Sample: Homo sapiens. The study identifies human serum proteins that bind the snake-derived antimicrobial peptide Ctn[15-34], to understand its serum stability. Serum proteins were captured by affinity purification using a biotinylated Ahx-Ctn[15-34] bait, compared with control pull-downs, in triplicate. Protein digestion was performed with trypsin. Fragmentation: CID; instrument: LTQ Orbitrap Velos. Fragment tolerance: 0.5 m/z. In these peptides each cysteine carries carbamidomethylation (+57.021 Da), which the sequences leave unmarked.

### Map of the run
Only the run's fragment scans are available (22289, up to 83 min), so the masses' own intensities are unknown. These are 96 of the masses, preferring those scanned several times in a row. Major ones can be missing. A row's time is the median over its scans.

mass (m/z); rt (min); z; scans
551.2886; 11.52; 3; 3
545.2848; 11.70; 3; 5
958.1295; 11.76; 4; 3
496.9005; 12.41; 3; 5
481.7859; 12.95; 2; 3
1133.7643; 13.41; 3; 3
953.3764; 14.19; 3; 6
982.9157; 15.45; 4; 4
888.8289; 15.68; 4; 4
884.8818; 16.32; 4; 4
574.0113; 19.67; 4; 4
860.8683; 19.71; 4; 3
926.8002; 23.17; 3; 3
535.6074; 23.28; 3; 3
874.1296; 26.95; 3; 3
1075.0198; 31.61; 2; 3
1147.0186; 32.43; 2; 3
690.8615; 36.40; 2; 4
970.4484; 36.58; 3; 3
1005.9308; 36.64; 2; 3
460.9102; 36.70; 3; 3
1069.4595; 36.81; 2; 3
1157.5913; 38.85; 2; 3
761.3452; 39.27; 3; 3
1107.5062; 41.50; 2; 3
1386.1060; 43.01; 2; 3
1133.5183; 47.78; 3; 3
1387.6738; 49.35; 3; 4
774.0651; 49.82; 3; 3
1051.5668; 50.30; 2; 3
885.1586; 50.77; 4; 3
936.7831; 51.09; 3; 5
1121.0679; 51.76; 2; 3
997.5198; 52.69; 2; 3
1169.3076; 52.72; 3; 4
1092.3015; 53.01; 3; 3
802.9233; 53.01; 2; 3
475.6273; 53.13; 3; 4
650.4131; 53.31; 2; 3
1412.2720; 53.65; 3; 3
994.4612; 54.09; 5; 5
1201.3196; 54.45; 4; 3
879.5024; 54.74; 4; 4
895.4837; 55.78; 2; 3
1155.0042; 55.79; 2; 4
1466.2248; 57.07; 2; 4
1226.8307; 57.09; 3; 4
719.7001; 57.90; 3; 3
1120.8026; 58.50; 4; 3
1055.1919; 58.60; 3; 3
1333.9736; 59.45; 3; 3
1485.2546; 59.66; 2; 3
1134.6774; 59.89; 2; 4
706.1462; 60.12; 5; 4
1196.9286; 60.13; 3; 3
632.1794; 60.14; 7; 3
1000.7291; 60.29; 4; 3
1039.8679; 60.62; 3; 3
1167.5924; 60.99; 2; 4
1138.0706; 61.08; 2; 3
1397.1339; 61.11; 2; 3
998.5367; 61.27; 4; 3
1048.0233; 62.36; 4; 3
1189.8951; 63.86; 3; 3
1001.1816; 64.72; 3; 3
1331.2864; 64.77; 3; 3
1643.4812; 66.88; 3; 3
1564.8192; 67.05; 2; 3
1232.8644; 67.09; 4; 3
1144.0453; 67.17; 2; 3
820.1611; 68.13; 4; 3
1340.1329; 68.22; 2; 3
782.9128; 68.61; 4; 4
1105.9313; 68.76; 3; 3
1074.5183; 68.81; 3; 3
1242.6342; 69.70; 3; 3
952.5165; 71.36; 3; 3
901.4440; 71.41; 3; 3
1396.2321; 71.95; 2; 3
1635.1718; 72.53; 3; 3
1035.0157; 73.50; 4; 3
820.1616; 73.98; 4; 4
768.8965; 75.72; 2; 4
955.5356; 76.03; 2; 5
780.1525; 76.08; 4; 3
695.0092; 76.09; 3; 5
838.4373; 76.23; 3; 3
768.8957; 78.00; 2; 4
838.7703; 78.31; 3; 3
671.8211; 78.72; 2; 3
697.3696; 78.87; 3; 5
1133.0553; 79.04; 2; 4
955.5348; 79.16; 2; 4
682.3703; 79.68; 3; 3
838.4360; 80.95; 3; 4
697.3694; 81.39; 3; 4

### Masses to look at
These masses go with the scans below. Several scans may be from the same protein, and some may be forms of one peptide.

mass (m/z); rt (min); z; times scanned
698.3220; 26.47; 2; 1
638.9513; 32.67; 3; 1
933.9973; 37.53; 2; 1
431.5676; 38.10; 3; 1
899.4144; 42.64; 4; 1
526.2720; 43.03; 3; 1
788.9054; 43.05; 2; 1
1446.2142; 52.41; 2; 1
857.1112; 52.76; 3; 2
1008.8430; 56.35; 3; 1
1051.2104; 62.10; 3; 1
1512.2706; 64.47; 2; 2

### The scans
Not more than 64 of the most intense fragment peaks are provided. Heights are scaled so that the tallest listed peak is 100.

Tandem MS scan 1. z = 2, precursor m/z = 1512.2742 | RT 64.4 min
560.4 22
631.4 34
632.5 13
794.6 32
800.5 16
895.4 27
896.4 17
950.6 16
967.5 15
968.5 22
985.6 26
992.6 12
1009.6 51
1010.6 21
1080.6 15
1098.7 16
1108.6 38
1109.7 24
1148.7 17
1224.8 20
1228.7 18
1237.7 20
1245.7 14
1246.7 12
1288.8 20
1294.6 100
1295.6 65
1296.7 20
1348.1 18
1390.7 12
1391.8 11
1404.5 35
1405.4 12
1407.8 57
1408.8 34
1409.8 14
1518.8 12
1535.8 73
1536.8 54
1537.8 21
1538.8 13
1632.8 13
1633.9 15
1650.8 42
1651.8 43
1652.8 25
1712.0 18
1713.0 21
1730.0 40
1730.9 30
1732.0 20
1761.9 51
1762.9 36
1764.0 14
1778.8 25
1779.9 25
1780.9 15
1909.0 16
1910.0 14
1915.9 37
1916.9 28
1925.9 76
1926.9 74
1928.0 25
Labelled peaks: 560.4 [y5] | 631.4 [y6 +A] | 794.6 [y7 +Y] | 895.4 [y8 +T] | 1009.6 [y9 +N] | 1108.6 [y10 +V] | 1237.7 [y11 +E] | 1294.6 [y12 +G] | 1407.8 [y13 +L] | 1535.8 [y14 +K] | 1650.8 [y15 +D] | 1778.8 [y16 +Q] | 1925.9 [y17 +F] | 1348.1 [y24^2] | 1404.5 [y25^2 +L] | 800.5 [b7] | 985.6 [b9 +NA] | 1098.7 [b10 +L] | 1245.7 [b11 +F] | 1730.0 [b15] | 1915.9 [b17 +GE] | 992.6 [y9-NH3] | 1390.7 [y13-NH3] | 1518.8 [y14-NH3] | 1632.8 [y15-H2O] | 1633.9 [y15-NH3] | 1909.0 [y17-NH3] | 967.5 [b9-H2O] | 968.5 [b9-NH3] | 1080.6 [b10-H2O] | 1228.7 [b11-NH3] | 1712.0 [b15-H2O] | 1713.0 [b15-NH3] | 632.5 [y6 iso1] | 1010.6 [y9 iso1] | 1109.7 [y10 iso1] | 1246.7 [b11 iso1] | 1295.6 [y12 iso1] | 1391.8 [y13-NH3 iso1] | 1408.8 [y13 iso1] | 1536.8 [y14 iso1] | 1651.8 [y15 iso1] | 1730.9 [b15 iso1] | 1779.9 [y16 iso1] | 1910.0 [y17-NH3 iso1] | 1916.9 [b17 iso1] | 1926.9 [y17 iso1]
Top hit: SELTQQLNALFQDKLGEVNTYAGDLQK
Conf.: 0.99
Protein: Apolipoprotein A-IV (APOA4, P06727)

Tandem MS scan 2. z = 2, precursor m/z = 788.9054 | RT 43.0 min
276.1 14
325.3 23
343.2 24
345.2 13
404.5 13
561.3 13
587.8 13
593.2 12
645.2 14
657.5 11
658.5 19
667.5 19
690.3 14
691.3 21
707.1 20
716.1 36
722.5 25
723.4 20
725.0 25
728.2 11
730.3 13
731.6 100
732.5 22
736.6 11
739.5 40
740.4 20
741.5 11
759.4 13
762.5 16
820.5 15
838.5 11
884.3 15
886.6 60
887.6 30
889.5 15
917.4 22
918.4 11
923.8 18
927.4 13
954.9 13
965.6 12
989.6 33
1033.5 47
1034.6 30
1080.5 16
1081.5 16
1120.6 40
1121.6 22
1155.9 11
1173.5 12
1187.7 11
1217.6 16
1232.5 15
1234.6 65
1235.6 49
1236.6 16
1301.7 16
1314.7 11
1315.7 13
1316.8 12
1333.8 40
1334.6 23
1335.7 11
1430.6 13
Labelled peaks: 276.1 [y2 +EK] | 739.5 [y6] | 886.6 [y7 +F] | 1033.5 [y8 +F] | 1120.6 [y9 +S] | 1234.6 [y10 +N] | 1333.8 [y11 +V] | 667.5 [y11^2] | 731.6 [y12^2 +K] | 343.2 [b3 +DKV] | 691.3 [b6 +NSF] | 838.5 [b7 +F] | 1173.5 [b10 +STF] | 1301.7 [b11 +K] | 1430.6 [b12 +E] | 716.1 [b12^2] | 1217.6 [y10-NH3] | 1315.7 [y11-H2O] | 325.3 [b3-H2O] | 740.4 [y6 iso1] | 887.6 [y7 iso1] | 1034.6 [y8 iso1] | 1121.6 [y9 iso1] | 1235.6 [y10 iso1] | 1316.8 [y11-H2O iso1] | 1334.6 [y11 iso1]
Top hit: DKVNSFFSTFKEK
Conf.: 0.99
Protein: Apolipoprotein A-IV (APOA4, P06727)

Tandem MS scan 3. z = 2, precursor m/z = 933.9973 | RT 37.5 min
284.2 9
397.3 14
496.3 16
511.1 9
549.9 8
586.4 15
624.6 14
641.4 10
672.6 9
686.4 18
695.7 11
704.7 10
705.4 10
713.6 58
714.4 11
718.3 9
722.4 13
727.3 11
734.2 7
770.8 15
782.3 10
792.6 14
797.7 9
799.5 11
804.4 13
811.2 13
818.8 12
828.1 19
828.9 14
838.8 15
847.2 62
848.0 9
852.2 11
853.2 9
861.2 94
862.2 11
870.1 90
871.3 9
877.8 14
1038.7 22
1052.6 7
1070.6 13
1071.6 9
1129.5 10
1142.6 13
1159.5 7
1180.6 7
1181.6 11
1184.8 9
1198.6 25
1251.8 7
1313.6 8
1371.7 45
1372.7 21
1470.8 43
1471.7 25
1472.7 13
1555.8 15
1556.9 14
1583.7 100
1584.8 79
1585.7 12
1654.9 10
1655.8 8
Labelled peaks: 284.2 [y2 +HK] | 397.3 [y3 +L] | 496.3 [y4 +V] | 1038.7 [y9] | 1198.6 [y10 +C] | 713.6 [y12^2 +NL] | 770.8 [y13^2 +D] | 799.5 [y14^2 +G] | 1654.9 [y15 +G] | 828.1 [y15^2] | 877.8 [y16^2 +V] | 1129.5 [b11] | 1371.7 [b13 +LE] | 686.4 [b13^2] | 1470.8 [b14 +V] | 1583.7 [b15 +L] | 792.6 [b15^2] | 861.2 [b16^2 +H] | 1180.6 [y10-H2O] | 1181.6 [y10-NH3] | 641.4 [a7] | 1555.8 [a15] | 1372.7 [b13 iso1] | 1471.7 [b14 iso1] | 1584.8 [b15 iso1] | 1655.8 [y15 iso1]
Top hit: LVGGDNLCSGRLEVLHK
Conf.: 0.99
Protein: CD5 antigen-like (CD5L, O43866)

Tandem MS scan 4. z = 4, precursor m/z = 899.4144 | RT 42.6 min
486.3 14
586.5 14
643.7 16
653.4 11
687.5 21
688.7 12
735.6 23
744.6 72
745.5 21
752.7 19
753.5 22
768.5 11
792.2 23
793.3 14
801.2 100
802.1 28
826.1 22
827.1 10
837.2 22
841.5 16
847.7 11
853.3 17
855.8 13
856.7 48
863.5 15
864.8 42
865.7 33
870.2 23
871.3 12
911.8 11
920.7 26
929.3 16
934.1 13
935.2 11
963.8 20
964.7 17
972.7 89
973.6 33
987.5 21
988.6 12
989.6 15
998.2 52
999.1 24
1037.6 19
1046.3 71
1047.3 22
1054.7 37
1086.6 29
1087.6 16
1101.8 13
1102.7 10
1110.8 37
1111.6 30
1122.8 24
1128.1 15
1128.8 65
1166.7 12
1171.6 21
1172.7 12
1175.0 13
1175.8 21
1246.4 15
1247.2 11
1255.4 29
Labelled peaks: 841.5 [y7] | 1171.6 [y10 +GCI] | 586.5 [y10^2] | 687.5 [y12^2 +SN[Deamidated]] | 744.6 [y13^2 +N] | 801.2 [y14^2 +L] | 864.8 [y15^2 +Q] | 929.3 [y16^2 +Q] | 972.7 [y17^2 +S] | 1046.3 [y18^2 +F] | 1110.8 [y19^2 +E] | 1175.0 [y20^2 +E] | 1255.4 [y21^2 +C] | 987.5 [b8] | 1086.6 [b9 +V] | 934.1 [b15^2] | 998.2 [b16^2 +Q] | 1054.7 [b17^2 +L] | 870.2 [b14^2 or y22^3] | 988.6 [b8 iso1] | 1087.6 [b9 iso1] | 1172.7 [y10 iso1]
Top hit: VLNCDKQEVCEEFSQQLNSN[Deamidated]GCITQQVHTK
Conf.: 0.90
Protein: Pregnancy zone protein (PZP, P20742)

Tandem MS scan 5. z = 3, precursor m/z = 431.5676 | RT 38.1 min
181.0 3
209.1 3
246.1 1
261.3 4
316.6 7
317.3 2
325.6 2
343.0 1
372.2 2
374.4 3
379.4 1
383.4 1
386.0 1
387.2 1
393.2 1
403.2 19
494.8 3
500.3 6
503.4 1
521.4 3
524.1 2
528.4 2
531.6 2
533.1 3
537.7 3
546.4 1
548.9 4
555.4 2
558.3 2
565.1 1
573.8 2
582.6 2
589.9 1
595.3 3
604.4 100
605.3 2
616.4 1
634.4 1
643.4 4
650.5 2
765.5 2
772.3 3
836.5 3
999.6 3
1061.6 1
Labelled peaks: 374.4 [y3 +KVK] | 521.4 [y4 +F] | 261.3 [y4^2] | 650.5 [y5 +E] | 765.5 [y6 +D] | 836.5 [y7 +A] | 999.6 [y8 +Y] | 500.3 [y8^2] | 548.9 [y9^2 +P] | 528.4 [b5] | 643.4 [b6 +D] | 772.3 [b7 +E]
Top hit: LT[Dehydrated]PYADEFKVK
Conf.: 0.90
Protein: Apolipoprotein A-IV (APOA4, P06727)

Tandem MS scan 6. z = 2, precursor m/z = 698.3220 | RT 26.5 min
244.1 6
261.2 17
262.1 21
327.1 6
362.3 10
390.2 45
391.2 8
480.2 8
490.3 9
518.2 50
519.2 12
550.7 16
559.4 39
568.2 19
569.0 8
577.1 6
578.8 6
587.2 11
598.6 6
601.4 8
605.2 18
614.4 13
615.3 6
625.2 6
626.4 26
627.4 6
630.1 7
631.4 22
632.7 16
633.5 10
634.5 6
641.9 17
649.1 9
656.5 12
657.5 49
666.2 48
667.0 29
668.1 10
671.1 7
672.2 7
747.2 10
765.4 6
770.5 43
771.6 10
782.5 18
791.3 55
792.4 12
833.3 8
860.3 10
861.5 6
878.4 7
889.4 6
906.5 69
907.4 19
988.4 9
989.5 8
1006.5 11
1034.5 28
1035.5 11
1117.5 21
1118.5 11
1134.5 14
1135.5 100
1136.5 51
Labelled peaks: 262.1 [y2 +SR] | 390.2 [y3 +Q] | 518.2 [y4 +Q] | 631.4 [y5 +L] | 791.3 [y6 +C] | 906.5 [y7 +D] | 1034.5 [y8 +Q] | 1135.5 [y9 +T] | 568.2 [y9^2] | 641.9 [y10^2 +M[Oxidation]] | 261.2 [b2 +LM[Oxidation]] | 362.3 [b3 +T] | 490.3 [b4 +Q] | 605.2 [b5 +D] | 765.4 [b6 +C] | 878.4 [b7 +L] | 1006.5 [b8 +Q] | 1134.5 [b9 +Q] | 889.4 [y7-NH3] | 559.4 [y9-H2O^2] | 587.2 [b5-H2O] | 747.2 [b6-H2O] | 860.3 [b7-H2O] | 988.4 [b8-H2O] | 1117.5 [b9-NH3 or y9-H2O] | 391.2 [y3 iso1] | 519.2 [y4 iso1] | 792.4 [y6 iso1] | 907.4 [y7 iso1] | 1035.5 [y8 iso1] | 1136.5 [y9 iso1]
Top hit: LM[Oxidation]TQDCLQQSR
Conf.: 0.99
Protein: Coagulation factor VII (F7, P08709)

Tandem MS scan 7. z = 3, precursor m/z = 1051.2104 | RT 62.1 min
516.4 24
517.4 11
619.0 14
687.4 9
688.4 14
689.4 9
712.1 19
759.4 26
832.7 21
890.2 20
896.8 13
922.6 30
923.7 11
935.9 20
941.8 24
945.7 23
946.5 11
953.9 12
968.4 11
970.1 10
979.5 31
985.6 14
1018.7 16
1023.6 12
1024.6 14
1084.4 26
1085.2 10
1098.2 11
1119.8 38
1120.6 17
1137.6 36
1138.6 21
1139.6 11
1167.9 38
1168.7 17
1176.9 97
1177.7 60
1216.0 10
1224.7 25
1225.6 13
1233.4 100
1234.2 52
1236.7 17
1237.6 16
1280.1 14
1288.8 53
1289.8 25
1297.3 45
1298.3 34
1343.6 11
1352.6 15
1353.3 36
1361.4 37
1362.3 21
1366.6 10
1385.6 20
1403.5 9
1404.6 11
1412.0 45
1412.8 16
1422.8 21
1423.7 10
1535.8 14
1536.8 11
Compared with scan 1, this peptide measures about 128.08 Da heavier. Shared peaks include that scan's b9. Moved by the same mass: that scan's y5 to 688.4 (y6 here), y6 to 759.4 (y7 here), y7 to 922.6 (y8 here), y8 to 1023.6 (y9 here), y9 to 1137.6 (y10 here).
Labelled peaks: 516.4 [y4] | 688.4 [y6 +GD] | 759.4 [y7 +A] | 922.6 [y8 +Y] | 1023.6 [y9 +T] | 1137.6 [y10 +N] | 1236.7 [y11 +V] | 619.0 [y11^2] | 1422.8 [y13 +GE] | 712.1 [y13^2] | 1535.8 [y14 +L] | 832.7 [y15^2 +K] | 890.2 [y16^2 +D] | 953.9 [y17^2 +Q] | 1084.4 [y19^2 +LF] | 1119.8 [y20^2 +A] | 1176.9 [y21^2 +N] | 1233.4 [y22^2 +L] | 1297.3 [y23^2 +Q] | 1361.4 [y24^2 +Q] | 1412.0 [y25^2 +T] | 941.8 [y25^3] | 979.5 [y26^3 +L] | 985.6 [b9] | 1018.7 [y18-H2O^2] | 687.4 [b6 or b12^2] | 517.4 [y4 iso1] | 923.7 [y8 iso1] | 1138.6 [y10 iso1] | 1237.6 [y11 iso1] | 1423.7 [y13 iso1] | 1536.8 [y14 iso1]
Top hit: SELTQQLNALFQDKLGEVNTYAGDLQKK
Conf.: 0.99
Protein: Apolipoprotein A-IV (APOA4, P06727)

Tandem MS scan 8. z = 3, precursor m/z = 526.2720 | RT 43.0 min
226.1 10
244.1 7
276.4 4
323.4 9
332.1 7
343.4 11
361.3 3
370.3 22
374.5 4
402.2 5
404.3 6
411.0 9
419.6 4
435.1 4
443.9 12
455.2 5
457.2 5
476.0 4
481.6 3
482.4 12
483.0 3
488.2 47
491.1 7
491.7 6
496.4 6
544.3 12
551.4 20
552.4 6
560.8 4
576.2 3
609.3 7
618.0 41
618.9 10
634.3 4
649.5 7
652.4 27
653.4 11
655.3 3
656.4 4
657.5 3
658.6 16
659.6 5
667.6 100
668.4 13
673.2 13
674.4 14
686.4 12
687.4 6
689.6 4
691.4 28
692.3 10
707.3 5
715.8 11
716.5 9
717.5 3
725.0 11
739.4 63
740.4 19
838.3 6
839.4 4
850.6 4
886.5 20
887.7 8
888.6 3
The same neutral mass as scan 2, at another charge and at about the same time. The peaks in common include scan 2's b6, b12^2, y6, y7 and y11^2.
Labelled peaks: 404.3 [y3 +KEK] | 551.4 [y4 +F] | 652.4 [y5 +T] | 739.4 [y6 +S] | 370.3 [y6^2] | 886.5 [y7 +F] | 443.9 [y7^2] | 618.0 [y10^2 +NSF] | 667.6 [y11^2 +V] | 488.2 [y12^3 +K] | 244.1 [b2 +DK] | 457.2 [b4 +VN] | 544.3 [b5 +S] | 691.4 [b6 +F] | 715.8 [b12^2] | 226.1 [b2-H2O] | 411.0 [b7-H2O^2] | 552.4 [y4 iso1] | 653.4 [y5 iso1] | 692.3 [b6 iso1] | 740.4 [y6 iso1] | 887.7 [y7 iso1]
Top hit: DKVNSFFSTFKEK
Conf.: 0.99
Protein: Apolipoprotein A-IV (APOA4, P06727)

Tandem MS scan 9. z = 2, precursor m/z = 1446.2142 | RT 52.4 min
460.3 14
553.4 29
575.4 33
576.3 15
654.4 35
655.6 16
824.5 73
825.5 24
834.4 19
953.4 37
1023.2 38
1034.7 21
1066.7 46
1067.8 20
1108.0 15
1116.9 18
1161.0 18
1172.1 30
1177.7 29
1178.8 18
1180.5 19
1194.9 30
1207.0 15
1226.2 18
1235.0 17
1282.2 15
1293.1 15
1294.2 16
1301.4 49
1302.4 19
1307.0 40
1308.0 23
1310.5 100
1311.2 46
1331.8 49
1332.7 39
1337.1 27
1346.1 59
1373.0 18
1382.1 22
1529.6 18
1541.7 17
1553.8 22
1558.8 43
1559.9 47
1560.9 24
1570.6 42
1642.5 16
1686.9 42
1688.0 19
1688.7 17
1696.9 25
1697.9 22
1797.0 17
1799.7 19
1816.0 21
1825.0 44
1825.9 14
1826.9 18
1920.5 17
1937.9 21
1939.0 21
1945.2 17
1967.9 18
Labelled peaks: 553.4 [y4] | 654.4 [y5 +T] | 824.5 [y7 +GL] | 953.4 [y8 +E] | 1066.7 [y9 +L] | 1194.9 [y10 +Q] | 1331.8 [y11 +H] | 1558.8 [y13 +LN] | 1686.9 [y14 +K] | 1816.0 [y15 +E] | 1023.2 [y17^2 +TQ] | 1346.1 [y23^2] | 1560.9 [b14] | 1034.7 [b18^2] | 1177.7 [y10-NH3 or a11] | 655.6 [y5 iso1] | 825.5 [y7 iso1] | 1067.8 [y9 iso1] | 1332.7 [y11 iso1] | 1559.9 [y13 iso1] | 1688.0 [y14 iso1]
Top hit: SLAPYAQ[Deamidated]DTQEKLNHQLEGLTFQMK
Conf.: 0.35
Other candidates: SLAPYAQDTQ[Deamidated]EKLNHQLEGLTFQMK (0.30); SLAPYAQDTQEKLN[Deamidated]HQLEGLTFQMK (0.25)
Protein: Apolipoprotein A-IV (APOA4, P06727)

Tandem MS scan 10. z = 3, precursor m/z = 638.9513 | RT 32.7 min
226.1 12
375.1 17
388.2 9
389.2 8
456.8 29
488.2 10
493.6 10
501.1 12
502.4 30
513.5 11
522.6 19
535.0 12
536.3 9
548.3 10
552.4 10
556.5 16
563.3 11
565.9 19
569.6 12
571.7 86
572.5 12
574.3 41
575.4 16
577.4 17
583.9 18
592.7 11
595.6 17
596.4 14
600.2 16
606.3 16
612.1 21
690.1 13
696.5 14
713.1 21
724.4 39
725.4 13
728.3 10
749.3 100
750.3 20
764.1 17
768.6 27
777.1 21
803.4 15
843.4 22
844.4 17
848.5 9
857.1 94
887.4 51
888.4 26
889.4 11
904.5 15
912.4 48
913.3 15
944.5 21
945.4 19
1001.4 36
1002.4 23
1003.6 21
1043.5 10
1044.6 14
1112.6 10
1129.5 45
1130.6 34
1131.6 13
Labelled peaks: 749.3 [y6] | 912.4 [y7 +Y] | 456.8 [y7^2] | 563.3 [y9^2 +LV] | 713.1 [y12^2 +N[Deamidated]GK] | 777.1 [y13^2 +Q] | 857.1 [y14^2 +C] | 571.7 [y14^3] | 606.3 [b5] | 904.5 [b8 +GKL] | 502.4 [b9^2 +V] | 583.9 [b10^2 +Y] | 388.2 [y3-NH3] | 750.3 [y6 iso1] | 913.3 [y7 iso1]
Top hit: AMCQN[Deamidated]GKLVYPSCEEK
Conf.: 0.95
Protein: Complement factor H-related protein 2 (CFHR2, P36980)

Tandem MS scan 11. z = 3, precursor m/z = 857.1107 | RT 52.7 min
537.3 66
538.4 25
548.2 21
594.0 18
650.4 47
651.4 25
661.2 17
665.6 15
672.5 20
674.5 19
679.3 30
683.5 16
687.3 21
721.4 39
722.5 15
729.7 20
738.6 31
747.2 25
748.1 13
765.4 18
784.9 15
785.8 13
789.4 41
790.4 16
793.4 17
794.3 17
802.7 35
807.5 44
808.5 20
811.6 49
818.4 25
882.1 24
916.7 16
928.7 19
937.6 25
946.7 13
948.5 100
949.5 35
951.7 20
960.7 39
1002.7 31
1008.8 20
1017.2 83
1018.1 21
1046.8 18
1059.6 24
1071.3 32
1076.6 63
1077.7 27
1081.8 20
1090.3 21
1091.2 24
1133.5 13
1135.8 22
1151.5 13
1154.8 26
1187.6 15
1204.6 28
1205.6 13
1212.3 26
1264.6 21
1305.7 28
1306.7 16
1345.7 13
Labelled peaks: 537.3 [y4] | 650.4 [y5 +L] | 721.4 [y6 +A] | 948.5 [y8 +LN] | 1076.6 [y9 +Q] | 1204.6 [y10 +Q] | 1305.7 [y11 +T] | 882.1 [y15^2] | 1002.7 [y17^2 +LQ] | 1071.3 [y18^2 +H] | 1135.8 [y19^2 +E] | 679.3 [b6] | 807.5 [b7 +Q] | 1151.5 [b10 +KSE] | 1264.6 [b11 +L] | 683.5 [b12^2 +T] | 811.6 [b14^2 +QQ] | 960.7 [b17^2 +LNA] | 1017.2 [b18^2 +L] | 1154.8 [b20^2 +FQ] | 1059.6 [y9-NH3] | 1187.6 [y10-NH3] | 548.2 [b5-H2O] | 789.4 [b7-H2O] | 674.5 [b12-H2O^2] | 738.6 [b13-H2O^2] | 951.7 [b17-H2O^2] | 538.4 [y4 iso1] | 651.4 [y5 iso1] | 722.5 [y6 iso1] | 808.5 [b7 iso1] | 949.5 [y8 iso1] | 1077.7 [y9 iso1] | 1205.6 [y10 iso1] | 1306.7 [y11 iso1]
Top hit: EAVEHLQKSELTQQLNALFQDK
Conf.: 0.99
Protein: Apolipoprotein A-IV (APOA4, P06727)

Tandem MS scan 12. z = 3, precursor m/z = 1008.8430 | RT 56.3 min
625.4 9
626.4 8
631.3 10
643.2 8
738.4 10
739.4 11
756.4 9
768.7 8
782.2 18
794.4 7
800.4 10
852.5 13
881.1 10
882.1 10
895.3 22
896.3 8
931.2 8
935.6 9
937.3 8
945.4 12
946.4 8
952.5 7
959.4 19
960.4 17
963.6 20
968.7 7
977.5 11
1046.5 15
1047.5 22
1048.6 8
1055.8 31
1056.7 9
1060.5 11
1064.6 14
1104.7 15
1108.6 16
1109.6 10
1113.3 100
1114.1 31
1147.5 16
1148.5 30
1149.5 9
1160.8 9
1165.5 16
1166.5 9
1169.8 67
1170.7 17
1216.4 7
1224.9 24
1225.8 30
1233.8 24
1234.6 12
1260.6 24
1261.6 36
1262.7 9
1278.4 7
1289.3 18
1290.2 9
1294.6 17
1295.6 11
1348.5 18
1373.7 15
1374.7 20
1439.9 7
Against scan 1, this peptide measures about 0.97 Da heavier. The peaks in common include scan 1's b7, y6, y7, y8, y10, y12 and y24^2.
Labelled peaks: 631.3 [y6] | 794.4 [y7 +Y] | 895.3 [y8 +T] | 1108.6 [y10 +VN] | 1294.6 [y12 +GE] | 768.7 [y14^2 +KL] | 963.6 [y17^2 +FQD] | 1055.8 [y19^2 +AL] | 1113.3 [y20^2 +N[Deamidated]] | 1169.8 [y21^2 +L] | 1233.8 [y22^2 +Q] | 1348.5 [y24^2 +TQ] | 800.4 [b7] | 1374.7 [b12] | 1261.6 [b23^2] | 1439.9 [b26^2 +DLQ] | 896.3 [y8 iso1] | 1109.6 [y10 iso1] | 1295.6 [y12 iso1]
Top hit: SELTQQLN[Deamidated]ALFQDKLGEVNTYAGDLQK
Conf.: 0.55
Other candidates: SELTQQLNALFQDKLGEVN[Deamidated]TYAGDLQK (0.25); SELTQQLNALFQ[Deamidated]DKLGEVNTYAGDLQK (0.10)
Protein: Apolipoprotein A-IV (APOA4, P06727)

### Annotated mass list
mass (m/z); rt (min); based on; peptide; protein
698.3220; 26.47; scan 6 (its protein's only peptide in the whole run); LM[Oxidation]TQDCLQQSR; F7 (rests on one peptide)
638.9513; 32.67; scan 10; AMCQN[Deamidated]GKLVYPSCEEK; CFHR2
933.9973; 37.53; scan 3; LVGGDNLCSGRLEVLHK; CD5L
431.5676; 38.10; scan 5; LT[Dehydrated]PYADEFKVK; APOA4
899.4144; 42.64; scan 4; VLNCDKQEVCEEFSQQLNSN[Deamidated]GCITQQVHTK; PZP
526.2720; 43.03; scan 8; DKVNSFFSTFKEK; APOA4
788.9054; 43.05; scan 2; DKVNSFFSTFKEK; APOA4
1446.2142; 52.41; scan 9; SLAPYAQ[Deamidated]DTQEKLNHQLEGLTFQMK (site uncertain); APOA4
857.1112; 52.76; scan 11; EAVEHLQKSELTQQLNALFQDK; APOA4
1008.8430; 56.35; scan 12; SELTQQLN[Deamidated]ALFQDKLGEVNTYAGDLQK (site uncertain); APOA4
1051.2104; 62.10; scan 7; SELTQQLNALFQDKLGEVNTYAGDLQKK; APOA4
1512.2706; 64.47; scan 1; SELTQQLNALFQDKLGEVNTYAGDLQK; APOA4

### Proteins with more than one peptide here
- Scans 1, 2, 5, 7, 8, 9, 11 and 12: 6 peptides of Apolipoprotein A-IV (APOA4, P06727). These scans cover residues 44-79, 201-211, 222-246 and 349-361 of its 396 residues.